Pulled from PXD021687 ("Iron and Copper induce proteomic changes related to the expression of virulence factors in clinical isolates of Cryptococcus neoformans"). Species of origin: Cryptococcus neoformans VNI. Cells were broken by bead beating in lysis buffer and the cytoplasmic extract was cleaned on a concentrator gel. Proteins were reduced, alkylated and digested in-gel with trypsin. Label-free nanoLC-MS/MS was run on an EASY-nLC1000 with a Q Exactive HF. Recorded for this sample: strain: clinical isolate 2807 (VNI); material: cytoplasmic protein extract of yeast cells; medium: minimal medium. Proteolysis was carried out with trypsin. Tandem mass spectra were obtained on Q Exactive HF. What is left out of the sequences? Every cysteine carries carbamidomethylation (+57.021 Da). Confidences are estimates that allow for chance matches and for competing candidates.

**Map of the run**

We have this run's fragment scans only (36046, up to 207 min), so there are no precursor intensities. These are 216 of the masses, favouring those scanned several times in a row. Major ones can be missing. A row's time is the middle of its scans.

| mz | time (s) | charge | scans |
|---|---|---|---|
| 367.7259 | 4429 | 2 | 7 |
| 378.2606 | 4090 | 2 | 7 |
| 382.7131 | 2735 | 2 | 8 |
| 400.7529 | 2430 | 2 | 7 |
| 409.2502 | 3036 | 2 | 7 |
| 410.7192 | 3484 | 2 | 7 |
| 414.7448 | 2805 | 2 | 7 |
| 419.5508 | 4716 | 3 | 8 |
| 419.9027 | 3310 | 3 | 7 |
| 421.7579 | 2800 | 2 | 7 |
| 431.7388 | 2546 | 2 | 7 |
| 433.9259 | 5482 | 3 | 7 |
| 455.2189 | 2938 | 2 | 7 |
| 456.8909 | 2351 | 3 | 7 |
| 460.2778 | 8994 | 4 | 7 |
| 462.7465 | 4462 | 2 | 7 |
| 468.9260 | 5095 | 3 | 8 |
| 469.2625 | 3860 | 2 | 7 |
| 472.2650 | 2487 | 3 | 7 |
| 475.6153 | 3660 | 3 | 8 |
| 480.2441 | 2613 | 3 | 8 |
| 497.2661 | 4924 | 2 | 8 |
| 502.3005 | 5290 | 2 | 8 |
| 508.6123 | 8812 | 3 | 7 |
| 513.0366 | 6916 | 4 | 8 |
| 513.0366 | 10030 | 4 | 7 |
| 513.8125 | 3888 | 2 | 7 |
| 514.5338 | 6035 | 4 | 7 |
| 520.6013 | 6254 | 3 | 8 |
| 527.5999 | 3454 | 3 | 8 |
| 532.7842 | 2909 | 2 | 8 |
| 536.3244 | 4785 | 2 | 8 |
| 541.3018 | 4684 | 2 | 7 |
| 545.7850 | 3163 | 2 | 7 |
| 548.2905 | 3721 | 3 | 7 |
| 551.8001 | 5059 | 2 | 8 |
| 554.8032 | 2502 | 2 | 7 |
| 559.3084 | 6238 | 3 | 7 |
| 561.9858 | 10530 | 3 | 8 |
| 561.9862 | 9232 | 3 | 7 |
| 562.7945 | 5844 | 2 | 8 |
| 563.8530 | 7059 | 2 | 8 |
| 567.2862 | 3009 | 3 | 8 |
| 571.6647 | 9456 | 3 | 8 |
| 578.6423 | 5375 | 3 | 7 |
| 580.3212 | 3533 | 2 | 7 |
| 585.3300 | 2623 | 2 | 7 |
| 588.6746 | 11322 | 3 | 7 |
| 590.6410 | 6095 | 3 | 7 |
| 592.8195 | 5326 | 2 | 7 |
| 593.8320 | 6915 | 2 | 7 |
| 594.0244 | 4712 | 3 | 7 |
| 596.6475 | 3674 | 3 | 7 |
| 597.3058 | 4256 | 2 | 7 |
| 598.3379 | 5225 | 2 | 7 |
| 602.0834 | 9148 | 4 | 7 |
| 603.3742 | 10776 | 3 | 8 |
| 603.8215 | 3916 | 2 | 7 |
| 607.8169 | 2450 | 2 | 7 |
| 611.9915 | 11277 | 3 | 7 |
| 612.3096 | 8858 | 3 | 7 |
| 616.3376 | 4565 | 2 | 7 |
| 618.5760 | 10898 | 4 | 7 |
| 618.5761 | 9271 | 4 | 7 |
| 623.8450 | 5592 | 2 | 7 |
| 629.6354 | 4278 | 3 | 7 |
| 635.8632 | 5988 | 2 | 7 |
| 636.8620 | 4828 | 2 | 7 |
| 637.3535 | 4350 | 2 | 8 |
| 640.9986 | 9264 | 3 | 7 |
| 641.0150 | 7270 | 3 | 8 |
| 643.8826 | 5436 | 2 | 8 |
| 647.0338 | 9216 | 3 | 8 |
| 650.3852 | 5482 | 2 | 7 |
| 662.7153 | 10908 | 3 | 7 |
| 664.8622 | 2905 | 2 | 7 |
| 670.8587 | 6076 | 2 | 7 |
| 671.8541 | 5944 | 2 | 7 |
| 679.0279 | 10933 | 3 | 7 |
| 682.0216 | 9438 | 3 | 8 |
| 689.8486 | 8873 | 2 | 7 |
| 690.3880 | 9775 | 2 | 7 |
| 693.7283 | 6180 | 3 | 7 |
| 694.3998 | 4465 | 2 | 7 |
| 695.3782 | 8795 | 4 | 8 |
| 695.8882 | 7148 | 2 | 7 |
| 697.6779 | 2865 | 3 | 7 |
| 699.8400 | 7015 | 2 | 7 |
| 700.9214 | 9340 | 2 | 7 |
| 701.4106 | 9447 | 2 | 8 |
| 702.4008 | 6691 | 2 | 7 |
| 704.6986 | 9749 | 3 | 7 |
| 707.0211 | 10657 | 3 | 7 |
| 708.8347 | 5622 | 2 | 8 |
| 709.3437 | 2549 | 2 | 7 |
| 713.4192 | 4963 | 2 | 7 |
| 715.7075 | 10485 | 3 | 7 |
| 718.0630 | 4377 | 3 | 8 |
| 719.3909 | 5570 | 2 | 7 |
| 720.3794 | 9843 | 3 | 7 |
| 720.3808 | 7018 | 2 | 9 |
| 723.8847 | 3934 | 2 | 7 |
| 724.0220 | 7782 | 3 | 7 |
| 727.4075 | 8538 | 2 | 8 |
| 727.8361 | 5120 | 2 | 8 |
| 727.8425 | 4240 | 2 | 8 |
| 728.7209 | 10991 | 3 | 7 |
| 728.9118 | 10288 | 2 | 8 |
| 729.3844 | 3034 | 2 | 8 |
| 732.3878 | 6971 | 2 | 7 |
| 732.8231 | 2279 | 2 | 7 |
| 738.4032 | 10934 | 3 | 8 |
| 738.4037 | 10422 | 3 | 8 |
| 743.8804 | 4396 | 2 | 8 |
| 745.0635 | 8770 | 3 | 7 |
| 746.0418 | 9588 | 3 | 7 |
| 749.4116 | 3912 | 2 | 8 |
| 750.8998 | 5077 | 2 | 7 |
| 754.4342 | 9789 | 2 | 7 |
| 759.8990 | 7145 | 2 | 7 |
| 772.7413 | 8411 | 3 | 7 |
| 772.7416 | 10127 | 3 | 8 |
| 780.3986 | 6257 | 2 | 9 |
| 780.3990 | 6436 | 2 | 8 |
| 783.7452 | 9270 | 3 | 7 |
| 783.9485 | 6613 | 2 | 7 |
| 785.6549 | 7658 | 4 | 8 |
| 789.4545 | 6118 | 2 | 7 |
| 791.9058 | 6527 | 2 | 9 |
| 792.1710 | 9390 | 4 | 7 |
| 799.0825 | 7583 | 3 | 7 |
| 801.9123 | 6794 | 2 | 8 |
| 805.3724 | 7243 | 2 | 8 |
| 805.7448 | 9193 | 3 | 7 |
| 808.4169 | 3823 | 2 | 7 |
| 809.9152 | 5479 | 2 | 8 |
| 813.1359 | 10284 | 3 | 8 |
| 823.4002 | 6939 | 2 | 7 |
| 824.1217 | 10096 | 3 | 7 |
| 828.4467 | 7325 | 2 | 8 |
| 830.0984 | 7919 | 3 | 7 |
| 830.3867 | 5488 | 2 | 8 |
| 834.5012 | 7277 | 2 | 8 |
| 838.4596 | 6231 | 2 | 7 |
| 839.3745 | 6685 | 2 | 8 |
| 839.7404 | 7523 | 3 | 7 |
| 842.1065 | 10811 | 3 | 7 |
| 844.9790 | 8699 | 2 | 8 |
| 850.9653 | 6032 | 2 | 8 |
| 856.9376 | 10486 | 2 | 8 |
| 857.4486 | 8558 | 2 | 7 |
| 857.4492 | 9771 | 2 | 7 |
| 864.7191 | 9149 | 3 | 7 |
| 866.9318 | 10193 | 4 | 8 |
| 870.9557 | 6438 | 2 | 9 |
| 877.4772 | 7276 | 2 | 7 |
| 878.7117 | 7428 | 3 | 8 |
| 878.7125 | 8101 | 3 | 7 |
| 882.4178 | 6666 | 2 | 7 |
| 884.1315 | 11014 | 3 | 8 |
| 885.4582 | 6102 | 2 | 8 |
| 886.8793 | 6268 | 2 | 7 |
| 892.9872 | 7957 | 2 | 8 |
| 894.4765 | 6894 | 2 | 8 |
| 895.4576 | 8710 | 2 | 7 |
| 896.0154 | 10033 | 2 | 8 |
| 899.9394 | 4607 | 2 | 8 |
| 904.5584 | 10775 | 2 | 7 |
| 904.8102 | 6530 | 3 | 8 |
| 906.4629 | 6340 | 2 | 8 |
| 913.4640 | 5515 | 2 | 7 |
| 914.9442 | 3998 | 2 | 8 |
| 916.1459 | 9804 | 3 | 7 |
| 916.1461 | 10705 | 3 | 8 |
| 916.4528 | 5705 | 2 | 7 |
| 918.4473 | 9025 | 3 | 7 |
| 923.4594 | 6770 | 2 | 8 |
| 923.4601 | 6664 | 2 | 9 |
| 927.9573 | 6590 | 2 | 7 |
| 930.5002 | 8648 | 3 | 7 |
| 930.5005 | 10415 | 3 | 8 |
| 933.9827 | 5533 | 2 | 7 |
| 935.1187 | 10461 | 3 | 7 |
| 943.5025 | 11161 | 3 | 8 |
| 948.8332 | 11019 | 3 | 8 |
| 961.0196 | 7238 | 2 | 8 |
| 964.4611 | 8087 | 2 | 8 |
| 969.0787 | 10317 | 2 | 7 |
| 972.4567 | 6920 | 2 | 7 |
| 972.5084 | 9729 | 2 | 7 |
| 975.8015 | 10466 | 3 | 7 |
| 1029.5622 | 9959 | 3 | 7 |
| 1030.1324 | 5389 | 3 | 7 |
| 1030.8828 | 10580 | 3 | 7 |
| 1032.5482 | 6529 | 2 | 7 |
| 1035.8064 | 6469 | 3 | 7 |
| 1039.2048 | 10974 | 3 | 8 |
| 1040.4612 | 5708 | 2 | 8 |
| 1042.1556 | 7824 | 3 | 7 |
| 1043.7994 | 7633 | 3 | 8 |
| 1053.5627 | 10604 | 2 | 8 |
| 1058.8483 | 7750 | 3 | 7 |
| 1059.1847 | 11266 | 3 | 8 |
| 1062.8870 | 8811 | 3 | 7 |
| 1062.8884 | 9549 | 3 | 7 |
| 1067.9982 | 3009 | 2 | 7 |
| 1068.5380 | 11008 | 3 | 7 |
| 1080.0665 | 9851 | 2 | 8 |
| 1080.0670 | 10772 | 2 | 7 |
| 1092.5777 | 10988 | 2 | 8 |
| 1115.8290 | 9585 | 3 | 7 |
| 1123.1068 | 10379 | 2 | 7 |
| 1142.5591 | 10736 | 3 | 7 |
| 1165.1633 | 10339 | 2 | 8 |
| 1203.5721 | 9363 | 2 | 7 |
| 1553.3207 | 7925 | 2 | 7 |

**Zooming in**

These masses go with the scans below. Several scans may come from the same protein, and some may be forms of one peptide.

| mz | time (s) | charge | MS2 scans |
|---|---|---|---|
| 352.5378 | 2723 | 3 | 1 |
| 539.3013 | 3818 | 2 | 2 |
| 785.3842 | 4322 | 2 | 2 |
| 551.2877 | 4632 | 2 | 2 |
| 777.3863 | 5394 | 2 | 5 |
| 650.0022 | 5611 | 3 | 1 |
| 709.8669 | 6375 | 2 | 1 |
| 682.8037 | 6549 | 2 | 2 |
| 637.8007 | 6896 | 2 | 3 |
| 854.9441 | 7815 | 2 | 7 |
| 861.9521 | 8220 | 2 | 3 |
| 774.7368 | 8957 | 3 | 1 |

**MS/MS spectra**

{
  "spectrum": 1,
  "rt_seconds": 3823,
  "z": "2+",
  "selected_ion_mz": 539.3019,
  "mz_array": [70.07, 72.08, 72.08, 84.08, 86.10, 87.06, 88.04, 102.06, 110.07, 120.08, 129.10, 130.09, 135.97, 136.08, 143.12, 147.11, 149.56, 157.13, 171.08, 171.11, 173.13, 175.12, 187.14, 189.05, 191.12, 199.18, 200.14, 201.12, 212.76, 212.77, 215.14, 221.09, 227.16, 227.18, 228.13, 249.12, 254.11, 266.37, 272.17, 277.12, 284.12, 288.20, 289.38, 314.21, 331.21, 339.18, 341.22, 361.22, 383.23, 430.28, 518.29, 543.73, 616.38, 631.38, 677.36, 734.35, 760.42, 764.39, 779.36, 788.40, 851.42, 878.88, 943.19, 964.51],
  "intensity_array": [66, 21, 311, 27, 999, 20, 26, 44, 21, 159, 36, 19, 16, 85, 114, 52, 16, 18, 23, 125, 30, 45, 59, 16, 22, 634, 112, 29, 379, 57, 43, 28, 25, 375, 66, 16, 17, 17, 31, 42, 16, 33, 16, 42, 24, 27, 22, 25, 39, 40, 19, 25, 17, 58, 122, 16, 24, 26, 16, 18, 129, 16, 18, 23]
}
Suggested sequence: ILSSPYEIR
Certainty: very strong
Runners-up: -
Fragment assignments:
175.12  y(1)+
288.20  y(2)+
677.36  y(5)+
339.18  y(5)++
764.39  y(6)+
851.42  y(7)+
964.51  y(8)+
227.18  b(2)+
314.21  b(3)+
383.23  b(4)-H2O+
199.18  a(2)+
173.13  internal LS-CO
201.12  internal LS
70.07  immonium P
86.10  immonium L/I
102.06  immonium E
136.08  immonium Y

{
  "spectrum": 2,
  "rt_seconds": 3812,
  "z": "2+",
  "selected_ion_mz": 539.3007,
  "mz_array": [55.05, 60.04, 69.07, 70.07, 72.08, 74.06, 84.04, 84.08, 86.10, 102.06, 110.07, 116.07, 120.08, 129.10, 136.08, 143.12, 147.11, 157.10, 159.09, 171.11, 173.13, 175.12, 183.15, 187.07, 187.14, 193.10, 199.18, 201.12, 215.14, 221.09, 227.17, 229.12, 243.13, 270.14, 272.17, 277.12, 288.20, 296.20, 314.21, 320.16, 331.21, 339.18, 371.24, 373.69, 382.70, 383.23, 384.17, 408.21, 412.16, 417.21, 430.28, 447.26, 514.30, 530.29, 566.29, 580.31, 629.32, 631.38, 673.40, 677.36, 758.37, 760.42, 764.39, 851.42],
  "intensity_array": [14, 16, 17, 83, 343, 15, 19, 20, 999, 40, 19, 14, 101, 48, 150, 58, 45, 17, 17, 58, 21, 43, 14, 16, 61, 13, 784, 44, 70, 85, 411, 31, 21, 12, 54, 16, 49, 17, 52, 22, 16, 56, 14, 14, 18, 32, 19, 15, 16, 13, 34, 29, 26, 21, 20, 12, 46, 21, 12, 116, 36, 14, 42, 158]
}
The same precursor as scan 1 and at about the same time. Shared peaks include that scan's b(2)+, b(3)+, y(1)+, y(2)+, y(5)+, y(5)++, y(6)+ and y(7)+.
Suggested sequence: ILSSPYEIR
Certainty: very strong
Runners-up: -
Fragment assignments:
175.12  y(1)+
288.20  y(2)+
580.31  y(4)+
677.36  y(5)+
339.18  y(5)++
764.39  y(6)+
382.70  y(6)++
851.42  y(7)+
227.17  b(2)+
314.21  b(3)+
373.69  y(6)-H2O++
417.21  y(7)-H2O++
296.20  b(3)-H2O+
383.23  b(4)-H2O+
199.18  a(2)+
530.29  precursor-H2O++
173.13  internal LS-CO
201.12  internal LS
215.14  internal EI-CO
243.13  internal EI
60.04  immonium S
70.07  immonium P
84.04  immonium E-H2O
86.10  immonium L/I
102.06  immonium E
136.08  immonium Y

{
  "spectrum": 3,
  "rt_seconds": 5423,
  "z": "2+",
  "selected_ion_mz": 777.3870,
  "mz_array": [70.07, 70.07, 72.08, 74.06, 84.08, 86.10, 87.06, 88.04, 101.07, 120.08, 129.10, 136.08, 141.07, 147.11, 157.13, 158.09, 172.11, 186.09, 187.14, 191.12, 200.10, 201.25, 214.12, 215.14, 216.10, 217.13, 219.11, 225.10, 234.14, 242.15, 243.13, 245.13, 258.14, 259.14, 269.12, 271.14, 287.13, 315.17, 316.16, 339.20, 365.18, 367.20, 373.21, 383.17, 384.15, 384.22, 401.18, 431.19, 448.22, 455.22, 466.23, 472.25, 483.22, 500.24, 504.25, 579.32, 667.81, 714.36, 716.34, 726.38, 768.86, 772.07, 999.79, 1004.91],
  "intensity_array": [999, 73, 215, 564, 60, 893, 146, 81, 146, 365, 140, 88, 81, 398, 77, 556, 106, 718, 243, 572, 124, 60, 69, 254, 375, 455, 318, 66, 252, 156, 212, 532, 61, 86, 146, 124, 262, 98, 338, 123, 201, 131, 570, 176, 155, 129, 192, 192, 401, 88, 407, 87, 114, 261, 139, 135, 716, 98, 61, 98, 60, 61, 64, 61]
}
Suggested sequence: NATNVEQAFLTMSK
Certainty: very strong
Runners-up: -
Fragment assignments:
147.11  y(1)+
234.14  y(2)+
365.18  y(3)+
466.23  y(4)+
579.32  y(5)+
726.38  y(6)+
186.09  b(2)+
287.13  b(3)+
401.18  b(4)+
500.24  b(5)+
129.10  y(1)-H2O+
448.22  y(4)-H2O+
269.12  b(3)-H2O+
383.17  b(4)-H2O+
384.15  b(4)-NH3+
483.22  b(5)-NH3+
87.06  a(1)+
158.09  a(2)+
259.14  a(3)+
472.25  a(5)+
768.86  precursor-NH3++
172.11  internal QA-CO
187.14  internal LT-CO
191.12  internal AF-CO
200.10  internal QA
214.12  internal NV
215.14  internal LT
216.10  internal TN
219.11  internal AF
315.17  internal TNV
72.08  immonium V
74.06  immonium T
84.08  immonium K-NH3
86.10  immonium L/I
101.07  immonium Q
120.08  immonium F

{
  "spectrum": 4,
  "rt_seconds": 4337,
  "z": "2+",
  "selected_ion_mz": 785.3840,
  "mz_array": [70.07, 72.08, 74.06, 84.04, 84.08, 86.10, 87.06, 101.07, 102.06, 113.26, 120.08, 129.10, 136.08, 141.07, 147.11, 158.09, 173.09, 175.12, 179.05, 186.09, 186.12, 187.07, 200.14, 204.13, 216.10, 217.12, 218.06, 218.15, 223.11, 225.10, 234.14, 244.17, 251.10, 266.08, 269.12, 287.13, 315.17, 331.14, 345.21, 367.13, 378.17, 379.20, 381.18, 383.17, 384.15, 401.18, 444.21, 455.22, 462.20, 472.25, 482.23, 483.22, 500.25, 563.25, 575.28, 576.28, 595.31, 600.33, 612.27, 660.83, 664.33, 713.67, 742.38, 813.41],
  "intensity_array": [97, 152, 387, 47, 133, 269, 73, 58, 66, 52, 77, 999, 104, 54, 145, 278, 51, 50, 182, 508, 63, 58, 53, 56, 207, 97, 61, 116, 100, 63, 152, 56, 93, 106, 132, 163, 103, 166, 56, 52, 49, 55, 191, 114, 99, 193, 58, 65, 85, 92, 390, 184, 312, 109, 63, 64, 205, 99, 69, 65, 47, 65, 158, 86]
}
Against scan 3, this peptide measures about 15.99 Da heavier. Shared peaks include that scan's b(2)+, b(3)+, b(4)+, b(5)+, y(1)+ and y(2)+. Shifted by that mass: that scan's y(3)+ to 381.18, y(4)+ to 482.23, y(5)+ to 595.31, y(6)+ to 742.38.
Suggested sequence: NATNVEQAFLTM[Oxidation]SK
Certainty: very strong
Runners-up: -
Fragment assignments:
147.11  y(1)+
234.14  y(2)+
381.18  y(3)+
482.23  y(4)+
595.31  y(5)+
742.38  y(6)+
813.41  y(7)+
186.09  b(2)+
287.13  b(3)+
401.18  b(4)+
500.25  b(5)+
129.10  y(1)-H2O+
217.12  y(2)-NH3+
269.12  b(3)-H2O+
383.17  b(4)-H2O+
384.15  b(4)-NH3+
483.22  b(5)-NH3+
612.27  b(6)-NH3+
87.06  a(1)+
158.09  a(2)+
472.25  a(5)+
173.09  internal AT
216.10  internal TN
315.17  internal TNV
444.21  internal TNVE
72.08  immonium V
74.06  immonium T
84.04  immonium E-H2O
84.08  immonium K-NH3
86.10  immonium L/I
101.07  immonium Q
102.06  immonium E
120.08  immonium F

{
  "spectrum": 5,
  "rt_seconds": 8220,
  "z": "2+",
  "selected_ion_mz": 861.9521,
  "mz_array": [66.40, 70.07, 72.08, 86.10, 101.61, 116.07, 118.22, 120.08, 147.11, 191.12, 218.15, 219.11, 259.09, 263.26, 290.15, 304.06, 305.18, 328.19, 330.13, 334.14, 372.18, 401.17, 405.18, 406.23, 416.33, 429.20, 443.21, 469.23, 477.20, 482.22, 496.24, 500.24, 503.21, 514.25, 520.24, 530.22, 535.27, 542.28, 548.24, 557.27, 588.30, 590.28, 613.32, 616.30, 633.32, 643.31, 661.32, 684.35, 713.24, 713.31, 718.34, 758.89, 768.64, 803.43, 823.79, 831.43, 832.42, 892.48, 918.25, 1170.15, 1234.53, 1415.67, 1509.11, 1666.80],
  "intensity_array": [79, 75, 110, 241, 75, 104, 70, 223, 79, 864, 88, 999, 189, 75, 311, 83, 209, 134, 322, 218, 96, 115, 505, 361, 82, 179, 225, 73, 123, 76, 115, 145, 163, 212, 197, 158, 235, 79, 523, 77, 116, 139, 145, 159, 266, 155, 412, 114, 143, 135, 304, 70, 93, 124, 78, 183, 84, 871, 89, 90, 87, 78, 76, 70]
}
Suggested sequence: AFADE[Methyl]LGIPFLETSAK
Certainty: strong
Runners-up: -
Fragment assignments:
147.11  y(1)+
218.15  y(2)+
305.18  y(3)+
406.23  y(4)+
535.27  y(5)+
892.48  y(8)+
219.11  b(2)+
290.15  b(3)+
405.18  b(4)+
548.24  b(5)+
661.32  b(6)+
718.34  b(7)+
831.43  b(8)+
530.22  b(5)-H2O+
643.31  b(6)-H2O+
191.12  a(2)+
520.24  a(5)+
633.32  a(6)+
803.43  a(8)+
259.09  internal DE[Methyl]
330.13  internal ADE[Methyl]
334.14  internal FAD
372.18  internal DE[Methyl]L
429.20  internal DE[Methyl]LG
443.21  internal ADE[Methyl]L
477.20  internal FADE[Methyl]
588.30  internal PFLET
70.07  immonium P
86.10  immonium L/I
120.08  immonium F

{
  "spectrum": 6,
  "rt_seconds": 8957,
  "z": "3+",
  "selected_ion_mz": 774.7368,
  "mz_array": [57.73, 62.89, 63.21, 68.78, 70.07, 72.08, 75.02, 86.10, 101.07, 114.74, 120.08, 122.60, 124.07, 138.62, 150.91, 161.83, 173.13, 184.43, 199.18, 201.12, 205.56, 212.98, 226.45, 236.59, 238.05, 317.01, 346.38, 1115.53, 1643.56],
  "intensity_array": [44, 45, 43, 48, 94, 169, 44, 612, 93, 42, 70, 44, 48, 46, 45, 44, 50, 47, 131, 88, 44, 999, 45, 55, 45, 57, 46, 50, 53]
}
Suggested sequence: not identified

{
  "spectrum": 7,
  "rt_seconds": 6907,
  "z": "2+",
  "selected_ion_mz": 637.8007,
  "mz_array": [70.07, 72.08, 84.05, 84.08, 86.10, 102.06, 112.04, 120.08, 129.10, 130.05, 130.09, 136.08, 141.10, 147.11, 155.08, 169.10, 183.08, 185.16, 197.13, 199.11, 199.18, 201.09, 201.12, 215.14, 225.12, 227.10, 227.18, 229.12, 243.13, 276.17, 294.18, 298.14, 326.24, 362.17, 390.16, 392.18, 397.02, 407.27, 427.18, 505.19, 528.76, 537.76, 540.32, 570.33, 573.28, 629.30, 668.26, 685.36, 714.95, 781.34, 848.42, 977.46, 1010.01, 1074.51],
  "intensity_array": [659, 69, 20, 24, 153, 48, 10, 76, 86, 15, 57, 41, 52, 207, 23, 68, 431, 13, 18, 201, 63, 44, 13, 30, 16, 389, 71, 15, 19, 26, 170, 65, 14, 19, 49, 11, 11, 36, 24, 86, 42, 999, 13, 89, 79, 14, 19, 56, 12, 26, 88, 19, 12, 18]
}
Suggested sequence: [Acetyl]-SAPEYDYLFK
Certainty: very strong
Runners-up: -
Fragment assignments:
147.11  y(1)+
294.18  y(2)+
407.27  y(3)+
570.33  y(4)+
685.36  y(5)+
848.42  y(6)+
977.46  y(7)+
1074.51  y(8)+
537.76  y(8)++
573.28  y(9)++
130.05  b(1)+
201.09  b(2)+
298.14  b(3)+
427.18  b(4)+
129.10  y(1)-H2O+
130.09  y(1)-NH3+
276.17  y(2)-H2O+
528.76  y(8)-H2O++
183.08  b(2)-H2O+
102.06  a(1)+
141.10  internal AP-CO
169.10  internal AP
199.11  internal PE-CO
227.10  internal PE
390.16  internal PEY
392.18  internal DYL
505.19  internal PEYD
668.26  internal PEYDY
781.34  internal PEYDYL
70.07  immonium P
84.05  immonium E-H2O
84.08  immonium K-NH3
86.10  immonium L/I
120.08  immonium F
136.08  immonium Y

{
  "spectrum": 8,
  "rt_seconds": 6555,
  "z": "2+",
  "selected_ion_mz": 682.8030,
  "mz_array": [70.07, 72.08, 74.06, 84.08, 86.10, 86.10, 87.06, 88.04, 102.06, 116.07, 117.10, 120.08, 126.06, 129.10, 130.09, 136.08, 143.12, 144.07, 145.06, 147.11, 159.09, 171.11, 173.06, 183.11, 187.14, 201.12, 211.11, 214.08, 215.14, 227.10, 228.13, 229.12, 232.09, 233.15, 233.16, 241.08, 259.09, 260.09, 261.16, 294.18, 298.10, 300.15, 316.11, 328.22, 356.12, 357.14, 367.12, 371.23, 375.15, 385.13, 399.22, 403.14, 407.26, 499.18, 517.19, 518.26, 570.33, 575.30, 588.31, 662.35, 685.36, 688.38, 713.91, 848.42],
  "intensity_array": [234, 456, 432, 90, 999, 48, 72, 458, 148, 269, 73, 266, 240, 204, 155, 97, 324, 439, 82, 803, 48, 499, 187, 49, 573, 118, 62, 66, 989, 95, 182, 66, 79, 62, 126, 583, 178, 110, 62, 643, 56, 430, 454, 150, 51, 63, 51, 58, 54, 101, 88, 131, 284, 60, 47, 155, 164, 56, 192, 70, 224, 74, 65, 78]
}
Suggested sequence: [Acetyl]-TDGSNYDYLFK
Certainty: very strong
Runners-up: -
Fragment assignments:
147.11  y(1)+
294.18  y(2)+
407.26  y(3)+
570.33  y(4)+
685.36  y(5)+
848.42  y(6)+
144.07  b(1)+
259.09  b(2)+
316.11  b(3)+
403.14  b(4)+
517.19  b(5)+
129.10  y(1)-H2O+
130.09  y(1)-NH3+
241.08  b(2)-H2O+
298.10  b(3)-H2O+
385.13  b(4)-H2O+
499.18  b(5)-H2O+
116.07  a(1)+
375.15  a(4)+
145.06  internal GS
173.06  internal DG
233.16  internal LF-CO
260.09  internal DGS
261.16  internal LF
74.06  immonium T
84.08  immonium K-NH3
86.10  immonium L/I
87.06  immonium N
88.04  immonium D
120.08  immonium F
136.08  immonium Y

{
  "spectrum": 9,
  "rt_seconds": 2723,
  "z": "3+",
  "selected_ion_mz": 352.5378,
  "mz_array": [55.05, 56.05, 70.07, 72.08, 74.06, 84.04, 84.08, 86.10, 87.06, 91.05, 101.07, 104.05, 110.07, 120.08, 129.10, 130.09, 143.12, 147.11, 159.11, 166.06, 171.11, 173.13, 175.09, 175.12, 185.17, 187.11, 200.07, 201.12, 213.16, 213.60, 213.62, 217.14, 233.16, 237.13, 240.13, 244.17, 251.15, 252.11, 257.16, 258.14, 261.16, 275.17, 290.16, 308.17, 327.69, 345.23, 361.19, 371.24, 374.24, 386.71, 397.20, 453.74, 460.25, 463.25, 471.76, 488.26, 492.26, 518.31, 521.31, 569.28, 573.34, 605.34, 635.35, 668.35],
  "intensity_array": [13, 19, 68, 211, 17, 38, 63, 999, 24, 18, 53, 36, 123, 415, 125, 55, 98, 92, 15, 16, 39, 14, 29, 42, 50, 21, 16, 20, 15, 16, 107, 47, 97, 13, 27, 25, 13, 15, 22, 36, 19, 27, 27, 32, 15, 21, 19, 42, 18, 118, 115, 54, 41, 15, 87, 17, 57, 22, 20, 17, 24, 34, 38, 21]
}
Suggested sequence: no reliable match

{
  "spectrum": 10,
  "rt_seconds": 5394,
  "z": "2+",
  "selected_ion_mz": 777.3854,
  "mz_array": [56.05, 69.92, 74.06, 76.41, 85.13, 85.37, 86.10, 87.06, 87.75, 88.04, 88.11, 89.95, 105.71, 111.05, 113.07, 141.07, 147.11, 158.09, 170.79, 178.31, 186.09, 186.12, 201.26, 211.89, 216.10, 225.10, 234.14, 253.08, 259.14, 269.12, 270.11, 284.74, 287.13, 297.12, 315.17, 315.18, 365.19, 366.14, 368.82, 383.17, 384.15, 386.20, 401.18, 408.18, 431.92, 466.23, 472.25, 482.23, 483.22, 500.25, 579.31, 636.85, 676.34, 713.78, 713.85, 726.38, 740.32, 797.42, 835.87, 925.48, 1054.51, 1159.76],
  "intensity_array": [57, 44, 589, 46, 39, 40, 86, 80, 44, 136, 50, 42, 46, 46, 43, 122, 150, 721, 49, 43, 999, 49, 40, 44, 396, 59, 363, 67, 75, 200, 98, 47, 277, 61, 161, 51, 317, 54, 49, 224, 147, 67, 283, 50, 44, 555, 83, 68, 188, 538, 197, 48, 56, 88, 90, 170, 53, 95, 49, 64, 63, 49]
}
Same precursor as scan 3 and at about the same time. The peaks in common include scan 3's b(4)+, b(5)+, y(1)+, y(2)+, y(3)+, y(4)+, y(5)+ and y(6)+.
Suggested sequence: NATNVEQAFLTMSK
Certainty: very strong
Runners-up: -
Fragment assignments:
147.11  y(1)+
234.14  y(2)+
365.19  y(3)+
466.23  y(4)+
579.31  y(5)+
726.38  y(6)+
797.42  y(7)+
925.48  y(8)+
1054.51  y(9)+
186.09  b(2)+
287.13  b(3)+
401.18  b(4)+
500.25  b(5)+
676.34  y(12)-NH3++
269.12  b(3)-H2O+
270.11  b(3)-NH3+
383.17  b(4)-H2O+
384.15  b(4)-NH3+
482.23  b(5)-H2O+
483.22  b(5)-NH3+
740.32  b(7)-NH3+
87.06  a(1)+
158.09  a(2)+
259.14  a(3)+
472.25  a(5)+
216.10  internal TN
315.17  internal TNV
386.20  internal ATNV
74.06  immonium T
86.10  immonium L/I

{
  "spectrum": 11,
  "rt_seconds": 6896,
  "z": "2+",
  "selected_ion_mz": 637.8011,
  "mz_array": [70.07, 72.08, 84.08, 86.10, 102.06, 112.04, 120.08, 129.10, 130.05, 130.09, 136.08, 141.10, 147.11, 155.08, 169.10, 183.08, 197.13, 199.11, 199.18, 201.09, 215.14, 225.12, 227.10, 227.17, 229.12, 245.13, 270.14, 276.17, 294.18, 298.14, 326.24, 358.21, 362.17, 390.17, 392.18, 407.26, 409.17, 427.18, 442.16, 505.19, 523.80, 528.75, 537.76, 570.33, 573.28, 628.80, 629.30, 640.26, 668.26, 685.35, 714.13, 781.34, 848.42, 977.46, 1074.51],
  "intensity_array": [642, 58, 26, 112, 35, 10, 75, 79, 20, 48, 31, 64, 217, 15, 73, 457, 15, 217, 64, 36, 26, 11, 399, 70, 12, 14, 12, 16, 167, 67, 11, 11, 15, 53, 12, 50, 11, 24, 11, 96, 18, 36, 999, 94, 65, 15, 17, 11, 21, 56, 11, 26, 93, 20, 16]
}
Same precursor as scan 7 and at about the same time. The peaks in common include that scan's y(3)+, y(4)+, y(5)+, y(6)+, y(7)+, y(8)+, y(8)++ and y(9)++.
Suggested sequence: [Acetyl]-SAPEYDYLFK
Certainty: very strong
Runners-up: -
Fragment assignments:
147.11  y(1)+
294.18  y(2)+
407.26  y(3)+
570.33  y(4)+
685.35  y(5)+
848.42  y(6)+
977.46  y(7)+
1074.51  y(8)+
537.76  y(8)++
573.28  y(9)++
130.05  b(1)+
201.09  b(2)+
298.14  b(3)+
427.18  b(4)+
129.10  y(1)-H2O+
130.09  y(1)-NH3+
276.17  y(2)-H2O+
528.75  y(8)-H2O++
183.08  b(2)-H2O+
409.17  b(4)-H2O+
102.06  a(1)+
270.14  a(3)+
628.80  precursor-H2O++
141.10  internal AP-CO
169.10  internal AP
199.11  internal PE-CO
227.10  internal PE
390.17  internal PEY
392.18  internal DYL
442.16  internal YDY
505.19  internal PEYD
668.26  internal PEYDY
781.34  internal PEYDYL
70.07  immonium P
84.08  immonium K-NH3
86.10  immonium L/I
120.08  immonium F
136.08  immonium Y
629.30  precursor-H2O++ iso1

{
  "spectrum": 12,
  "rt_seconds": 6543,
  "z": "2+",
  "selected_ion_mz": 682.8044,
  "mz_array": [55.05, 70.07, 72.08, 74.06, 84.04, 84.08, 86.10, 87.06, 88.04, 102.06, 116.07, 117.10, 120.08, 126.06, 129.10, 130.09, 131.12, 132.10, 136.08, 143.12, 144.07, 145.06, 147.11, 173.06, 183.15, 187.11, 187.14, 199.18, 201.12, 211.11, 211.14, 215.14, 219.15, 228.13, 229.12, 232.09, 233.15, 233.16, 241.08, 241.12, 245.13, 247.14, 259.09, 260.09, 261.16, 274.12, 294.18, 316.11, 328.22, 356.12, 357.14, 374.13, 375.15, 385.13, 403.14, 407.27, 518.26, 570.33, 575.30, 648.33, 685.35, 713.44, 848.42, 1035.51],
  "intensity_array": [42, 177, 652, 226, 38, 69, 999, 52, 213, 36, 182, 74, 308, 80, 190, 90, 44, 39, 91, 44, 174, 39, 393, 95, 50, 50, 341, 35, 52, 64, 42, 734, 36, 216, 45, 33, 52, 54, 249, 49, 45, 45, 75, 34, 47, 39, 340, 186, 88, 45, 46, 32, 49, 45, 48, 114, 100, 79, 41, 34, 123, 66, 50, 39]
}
The same precursor as scan 8 and at about the same time. Shared peaks include scan 8's b(3)+, b(4)+, y(1)+, y(2)+, y(3)+, y(4)+, y(5)+ and y(6)+.
Suggested sequence: [Acetyl]-TDGSNYDYLFK
Certainty: very strong
Runners-up: -
Fragment assignments:
147.11  y(1)+
294.18  y(2)+
407.27  y(3)+
570.33  y(4)+
685.35  y(5)+
848.42  y(6)+
144.07  b(1)+
259.09  b(2)+
316.11  b(3)+
403.14  b(4)+
129.10  y(1)-H2O+
130.09  y(1)-NH3+
241.08  b(2)-H2O+
385.13  b(4)-H2O+
116.07  a(1)+
375.15  a(4)+
145.06  internal GS
173.06  internal DG
233.16  internal LF-CO
260.09  internal DGS
261.16  internal LF
374.13  internal DGSN
74.06  immonium T
84.08  immonium K-NH3
86.10  immonium L/I
87.06  immonium N
88.04  immonium D
120.08  immonium F
136.08  immonium Y

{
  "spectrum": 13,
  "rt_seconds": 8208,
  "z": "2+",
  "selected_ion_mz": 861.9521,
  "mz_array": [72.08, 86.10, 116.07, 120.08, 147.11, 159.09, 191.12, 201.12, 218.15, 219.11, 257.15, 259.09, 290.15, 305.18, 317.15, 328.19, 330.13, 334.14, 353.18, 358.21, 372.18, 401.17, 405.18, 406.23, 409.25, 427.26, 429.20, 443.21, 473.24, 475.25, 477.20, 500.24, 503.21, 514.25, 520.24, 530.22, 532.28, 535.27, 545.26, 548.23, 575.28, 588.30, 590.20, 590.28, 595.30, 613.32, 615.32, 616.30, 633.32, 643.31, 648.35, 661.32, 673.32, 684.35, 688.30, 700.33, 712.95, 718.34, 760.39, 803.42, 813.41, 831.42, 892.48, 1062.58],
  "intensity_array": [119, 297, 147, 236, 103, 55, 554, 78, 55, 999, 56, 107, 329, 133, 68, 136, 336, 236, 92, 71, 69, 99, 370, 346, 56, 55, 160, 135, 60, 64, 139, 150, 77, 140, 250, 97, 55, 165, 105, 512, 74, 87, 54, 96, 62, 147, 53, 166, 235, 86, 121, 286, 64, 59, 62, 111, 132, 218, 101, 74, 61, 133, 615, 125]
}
The same precursor as scan 5 and at about the same time. Recurring here: scan 5's b(7)+, b(8)+, y(1)+, y(2)+, y(3)+, y(4)+, y(5)+ and y(8)+.
Suggested sequence: AFADE[Methyl]LGIPFLETSAK
Certainty: strong
Runners-up: -
Fragment assignments:
147.11  y(1)+
218.15  y(2)+
305.18  y(3)+
406.23  y(4)+
535.27  y(5)+
648.35  y(6)+
892.48  y(8)+
1062.58  y(10)+
219.11  b(2)+
290.15  b(3)+
405.18  b(4)+
548.23  b(5)+
661.32  b(6)+
718.34  b(7)+
831.42  b(8)+
201.12  y(2)-NH3+
530.22  b(5)-H2O+
643.31  b(6)-H2O+
700.33  b(7)-H2O+
813.41  b(8)-H2O+
191.12  a(2)+
520.24  a(5)+
633.32  a(6)+
803.42  a(8)+
257.15  internal E[Methyl]L
259.09  internal DE[Methyl]
330.13  internal ADE[Methyl]
334.14  internal FAD
358.21  internal IPF
372.18  internal DE[Methyl]L
427.26  internal E[Methyl]LGI
429.20  internal DE[Methyl]LG
443.21  internal ADE[Methyl]L
477.20  internal FADE[Methyl]
588.30  internal PFLET
86.10  immonium L/I
120.08  immonium F

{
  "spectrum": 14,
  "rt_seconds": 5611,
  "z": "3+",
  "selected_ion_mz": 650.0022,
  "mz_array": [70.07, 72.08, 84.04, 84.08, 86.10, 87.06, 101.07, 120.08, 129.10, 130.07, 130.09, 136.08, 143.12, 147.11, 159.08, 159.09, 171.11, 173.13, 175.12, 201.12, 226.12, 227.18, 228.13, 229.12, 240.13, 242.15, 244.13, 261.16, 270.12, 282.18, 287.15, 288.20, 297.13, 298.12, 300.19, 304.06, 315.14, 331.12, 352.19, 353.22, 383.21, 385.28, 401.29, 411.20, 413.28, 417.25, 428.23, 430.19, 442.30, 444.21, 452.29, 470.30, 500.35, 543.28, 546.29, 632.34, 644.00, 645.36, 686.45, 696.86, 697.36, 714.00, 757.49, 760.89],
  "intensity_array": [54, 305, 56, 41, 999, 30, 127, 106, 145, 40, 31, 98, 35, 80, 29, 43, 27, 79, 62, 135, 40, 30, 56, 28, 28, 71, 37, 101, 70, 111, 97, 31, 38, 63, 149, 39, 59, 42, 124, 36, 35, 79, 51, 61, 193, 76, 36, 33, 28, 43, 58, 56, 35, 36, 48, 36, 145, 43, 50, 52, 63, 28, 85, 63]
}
Suggested sequence: QWLQEIDRYAVEGVNK
Certainty: very strong
Runners-up: -
Fragment assignments:
147.11  y(1)+
261.16  y(2)+
417.25  y(4)+
546.29  y(5)+
645.36  y(6)+
632.34  y(11)++
696.86  y(12)++
760.89  y(13)++
315.14  b(2)+
428.23  b(3)+
129.10  y(1)-H2O+
130.09  y(1)-NH3+
244.13  y(2)-NH3+
297.13  b(2)-H2O+
298.12  b(2)-NH3+
411.20  b(3)-NH3+
101.07  a(1)+
287.15  a(2)+
644.00  precursor-H2O+++
143.12  internal AV-CO
171.11  internal AV
229.12  internal ID
242.15  internal LQ
72.08  immonium V
84.04  immonium E-H2O
84.08  immonium K-NH3
86.10  immonium L/I
87.06  immonium N
136.08  immonium Y
159.09  immonium W
697.36  y(12)++ iso1
Looks chimeric with: ISGGEVASVVLLR (2+), giving y(1)+ 175.12, b(2)+ 201.12, y(2)+ 288.20, y(3)+ 401.29, b(5)+ 444.21, y(4)+ 500.35, b(6)+ 543.28, y(6)+ 686.45, y(7)+ 757.49

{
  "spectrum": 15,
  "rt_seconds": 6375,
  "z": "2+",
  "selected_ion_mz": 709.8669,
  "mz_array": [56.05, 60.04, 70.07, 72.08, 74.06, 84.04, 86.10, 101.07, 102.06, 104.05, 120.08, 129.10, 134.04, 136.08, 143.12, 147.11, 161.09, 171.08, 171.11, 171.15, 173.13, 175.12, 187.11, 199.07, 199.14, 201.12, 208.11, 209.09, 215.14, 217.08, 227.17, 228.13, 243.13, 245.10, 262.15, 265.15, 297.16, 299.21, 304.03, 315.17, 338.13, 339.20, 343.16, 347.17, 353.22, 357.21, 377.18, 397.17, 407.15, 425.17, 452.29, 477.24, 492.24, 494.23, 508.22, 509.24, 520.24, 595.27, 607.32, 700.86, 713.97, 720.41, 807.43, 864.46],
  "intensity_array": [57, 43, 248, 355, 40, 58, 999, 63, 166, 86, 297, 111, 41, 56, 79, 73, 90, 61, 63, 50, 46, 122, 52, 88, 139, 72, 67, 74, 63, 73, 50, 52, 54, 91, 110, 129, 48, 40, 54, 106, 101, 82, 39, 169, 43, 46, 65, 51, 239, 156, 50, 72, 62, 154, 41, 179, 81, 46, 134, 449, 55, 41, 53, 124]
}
Suggested sequence: QPESLGSILFGDR
Certainty: very strong
Runners-up: -
Fragment assignments:
175.12  y(1)+
347.17  y(3)+
494.23  y(4)+
607.32  y(5)+
720.41  y(6)+
807.43  y(7)+
864.46  y(8)+
208.11  b(2)-H2O+
209.09  b(2)-NH3+
338.13  b(3)-NH3+
425.17  b(4)-NH3+
595.27  b(6)-NH3+
101.07  a(1)+
700.86  precursor-H2O++
143.12  internal LG-CO
171.11  internal LG
173.13  internal SL-CO
199.07  internal ES-H2O
201.12  internal SL
217.08  internal ES
227.17  internal IL
60.04  immonium S
70.07  immonium P
84.04  immonium E-H2O
86.10  immonium L/I
102.06  immonium E
120.08  immonium F

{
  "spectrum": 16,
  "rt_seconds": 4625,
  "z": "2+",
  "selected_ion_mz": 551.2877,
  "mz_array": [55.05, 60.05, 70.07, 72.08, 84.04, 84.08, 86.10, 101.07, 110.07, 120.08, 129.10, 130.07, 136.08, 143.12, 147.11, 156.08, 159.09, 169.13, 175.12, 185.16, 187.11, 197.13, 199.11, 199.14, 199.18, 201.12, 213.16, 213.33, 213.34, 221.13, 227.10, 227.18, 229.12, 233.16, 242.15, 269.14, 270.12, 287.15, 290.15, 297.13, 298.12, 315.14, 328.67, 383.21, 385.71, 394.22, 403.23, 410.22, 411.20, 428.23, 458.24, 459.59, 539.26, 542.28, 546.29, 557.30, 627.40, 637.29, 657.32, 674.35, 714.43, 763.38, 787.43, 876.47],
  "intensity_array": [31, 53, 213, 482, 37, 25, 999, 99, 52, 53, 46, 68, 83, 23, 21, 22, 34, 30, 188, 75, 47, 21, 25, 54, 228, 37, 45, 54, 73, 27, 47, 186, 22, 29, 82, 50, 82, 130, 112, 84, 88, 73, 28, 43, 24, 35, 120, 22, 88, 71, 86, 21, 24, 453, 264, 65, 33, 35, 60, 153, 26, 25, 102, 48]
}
Suggested sequence: QWLQE[Methyl]IDR
Certainty: strong
Runners-up: -
Fragment assignments:
175.12  y(1)+
290.15  y(2)+
403.23  y(3)+
546.29  y(4)+
674.35  y(5)+
787.43  y(6)+
394.22  y(6)++
315.14  b(2)+
428.23  b(3)+
657.32  y(5)-NH3+
328.67  y(5)-H2O++
385.71  y(6)-NH3++
297.13  b(2)-H2O+
298.12  b(2)-NH3+
410.22  b(3)-H2O+
411.20  b(3)-NH3+
539.26  b(4)-NH3+
101.07  a(1)+
287.15  a(2)+
542.28  precursor-H2O++
201.12  internal ID-CO
229.12  internal ID
242.15  internal LQ
84.04  immonium Q-NH3
86.10  immonium L/I
159.09  immonium W

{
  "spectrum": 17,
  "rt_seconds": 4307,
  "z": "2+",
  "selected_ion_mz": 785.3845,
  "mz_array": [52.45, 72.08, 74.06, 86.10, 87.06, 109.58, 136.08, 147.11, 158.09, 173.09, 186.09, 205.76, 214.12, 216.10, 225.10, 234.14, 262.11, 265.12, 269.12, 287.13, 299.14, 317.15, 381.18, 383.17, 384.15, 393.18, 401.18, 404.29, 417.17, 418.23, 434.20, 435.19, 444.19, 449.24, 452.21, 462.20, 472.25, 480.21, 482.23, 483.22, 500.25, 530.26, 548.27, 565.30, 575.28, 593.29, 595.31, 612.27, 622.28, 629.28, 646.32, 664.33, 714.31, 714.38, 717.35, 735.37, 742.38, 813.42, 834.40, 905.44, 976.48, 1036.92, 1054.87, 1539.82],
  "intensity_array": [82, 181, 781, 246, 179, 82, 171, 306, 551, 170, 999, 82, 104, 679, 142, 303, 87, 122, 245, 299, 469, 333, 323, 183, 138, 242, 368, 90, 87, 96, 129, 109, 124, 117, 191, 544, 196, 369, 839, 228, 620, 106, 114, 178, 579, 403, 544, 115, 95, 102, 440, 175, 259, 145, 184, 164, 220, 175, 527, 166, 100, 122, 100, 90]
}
Same precursor as scan 4. The peaks in common include that scan's b(5)+, y(1)+, y(2)+, y(3)+, y(4)+, y(5)+, y(6)+ and y(7)+.
Suggested sequence: NATNVEQAFLTM[Oxidation]SK
Certainty: very strong
Runners-up: -
Fragment assignments:
147.11  y(1)+
234.14  y(2)+
381.18  y(3)+
482.23  y(4)+
595.31  y(5)+
742.38  y(6)+
813.42  y(7)+
186.09  b(2)+
287.13  b(3)+
401.18  b(4)+
500.25  b(5)+
629.28  b(6)+
418.23  y(4)-CH4SO+
269.12  b(3)-H2O+
383.17  b(4)-H2O+
384.15  b(4)-NH3+
483.22  b(5)-NH3+
612.27  b(6)-NH3+
87.06  a(1)+
158.09  a(2)+
472.25  a(5)+
173.09  internal AT
214.12  internal NV
216.10  internal TN
72.08  immonium V
74.06  immonium T
86.10  immonium L/I

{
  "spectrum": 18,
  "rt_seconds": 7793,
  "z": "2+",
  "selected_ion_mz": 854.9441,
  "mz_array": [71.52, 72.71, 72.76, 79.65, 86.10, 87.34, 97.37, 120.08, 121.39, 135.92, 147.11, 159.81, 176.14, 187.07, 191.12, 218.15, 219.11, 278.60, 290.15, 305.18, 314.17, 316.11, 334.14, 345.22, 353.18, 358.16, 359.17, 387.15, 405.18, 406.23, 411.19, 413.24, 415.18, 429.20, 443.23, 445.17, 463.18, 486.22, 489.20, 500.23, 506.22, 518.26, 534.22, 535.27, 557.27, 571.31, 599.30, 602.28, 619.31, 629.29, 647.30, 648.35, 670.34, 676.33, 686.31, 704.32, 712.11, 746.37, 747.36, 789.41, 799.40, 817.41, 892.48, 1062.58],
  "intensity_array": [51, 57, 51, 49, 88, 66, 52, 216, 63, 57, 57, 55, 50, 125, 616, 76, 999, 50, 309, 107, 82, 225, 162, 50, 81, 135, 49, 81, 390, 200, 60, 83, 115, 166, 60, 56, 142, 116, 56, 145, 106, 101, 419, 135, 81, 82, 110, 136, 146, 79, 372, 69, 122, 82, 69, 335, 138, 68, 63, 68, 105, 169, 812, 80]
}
Relative to scan 5, the neutral mass is about 14.02 Da lighter. Shared peaks include scan 5's b(3)+, b(4)+, y(1)+, y(2)+, y(3)+, y(4)+, y(5)+ and y(8)+. Moved by the same mass: that scan's b(5)+ to 534.22, b(6)+ to 647.30, b(7)+ to 704.32, b(8)+ to 817.41.
Suggested sequence: AFADELGIPFLETSAK
Certainty: very strong
Runners-up: -
Fragment assignments:
147.11  y(1)+
218.15  y(2)+
305.18  y(3)+
406.23  y(4)+
535.27  y(5)+
648.35  y(6)+
892.48  y(8)+
1062.58  y(10)+
219.11  b(2)+
290.15  b(3)+
405.18  b(4)+
534.22  b(5)+
647.30  b(6)+
704.32  b(7)+
817.41  b(8)+
629.29  b(6)-H2O+
686.31  b(7)-H2O+
799.40  b(8)-H2O+
191.12  a(2)+
506.22  a(5)+
619.31  a(6)+
676.33  a(7)+
789.41  a(8)+
187.07  internal AD
316.11  internal ADE
334.14  internal FAD
358.16  internal DEL
413.24  internal ELGI
415.18  internal DELG
429.20  internal ADEL
463.18  internal FADE
86.10  immonium L/I
120.08  immonium F

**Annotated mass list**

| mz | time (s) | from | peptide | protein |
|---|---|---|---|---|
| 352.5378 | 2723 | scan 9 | unassigned | - |
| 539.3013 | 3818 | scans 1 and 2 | ILSSPYEIR | Transmembrane 9 superfamily member (J9VM89) |
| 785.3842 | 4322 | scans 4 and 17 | NATNVEQAFLTM[Oxidation]SK | GTP-binding protein ypt1 (J9VIQ6) |
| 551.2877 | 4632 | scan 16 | QWLQE[Methyl]IDR | GTP-binding protein ypt1 (J9VIQ6) |
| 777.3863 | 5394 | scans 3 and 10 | NATNVEQAFLTMSK | GTP-binding protein ypt1 (J9VIQ6) |
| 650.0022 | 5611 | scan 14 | QWLQEIDRYAVEGVNK | GTP-binding protein ypt1 (J9VIQ6) |
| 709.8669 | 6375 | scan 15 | QPESLGSILFGDR | Transmembrane 9 superfamily member (J9VM89) |
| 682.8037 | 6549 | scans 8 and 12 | [Acetyl]-TDGSNYDYLFK | GTP-binding protein ypt3 (J9VLX1) |
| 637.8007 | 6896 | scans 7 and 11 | [Acetyl]-SAPEYDYLFK | GTP-binding protein ypt1 (J9VIQ6) |
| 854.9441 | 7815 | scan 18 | AFADELGIPFLETSAK | GTP-binding protein ypt1 (J9VIQ6) |
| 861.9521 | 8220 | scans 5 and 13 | AFADE[Methyl]LGIPFLETSAK | GTP-binding protein ypt1 (J9VIQ6) |
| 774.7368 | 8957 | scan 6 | unassigned | - |

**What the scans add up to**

- Scans 1, 2 and 15: 2 peptides of Transmembrane 9 superfamily member (CNAG_02472, J9VM89). These scans cover residues 81-102 of its 629 residues.
- Scans 3, 4, 5, 7, 10, 11, 13, 14, 16, 17 and 18: 5 peptides of GTP-binding protein ypt1 (CNAG_05068, J9VIQ6). These scans cover residues 2-11, 102-117 and 139-168 of its 205 residues.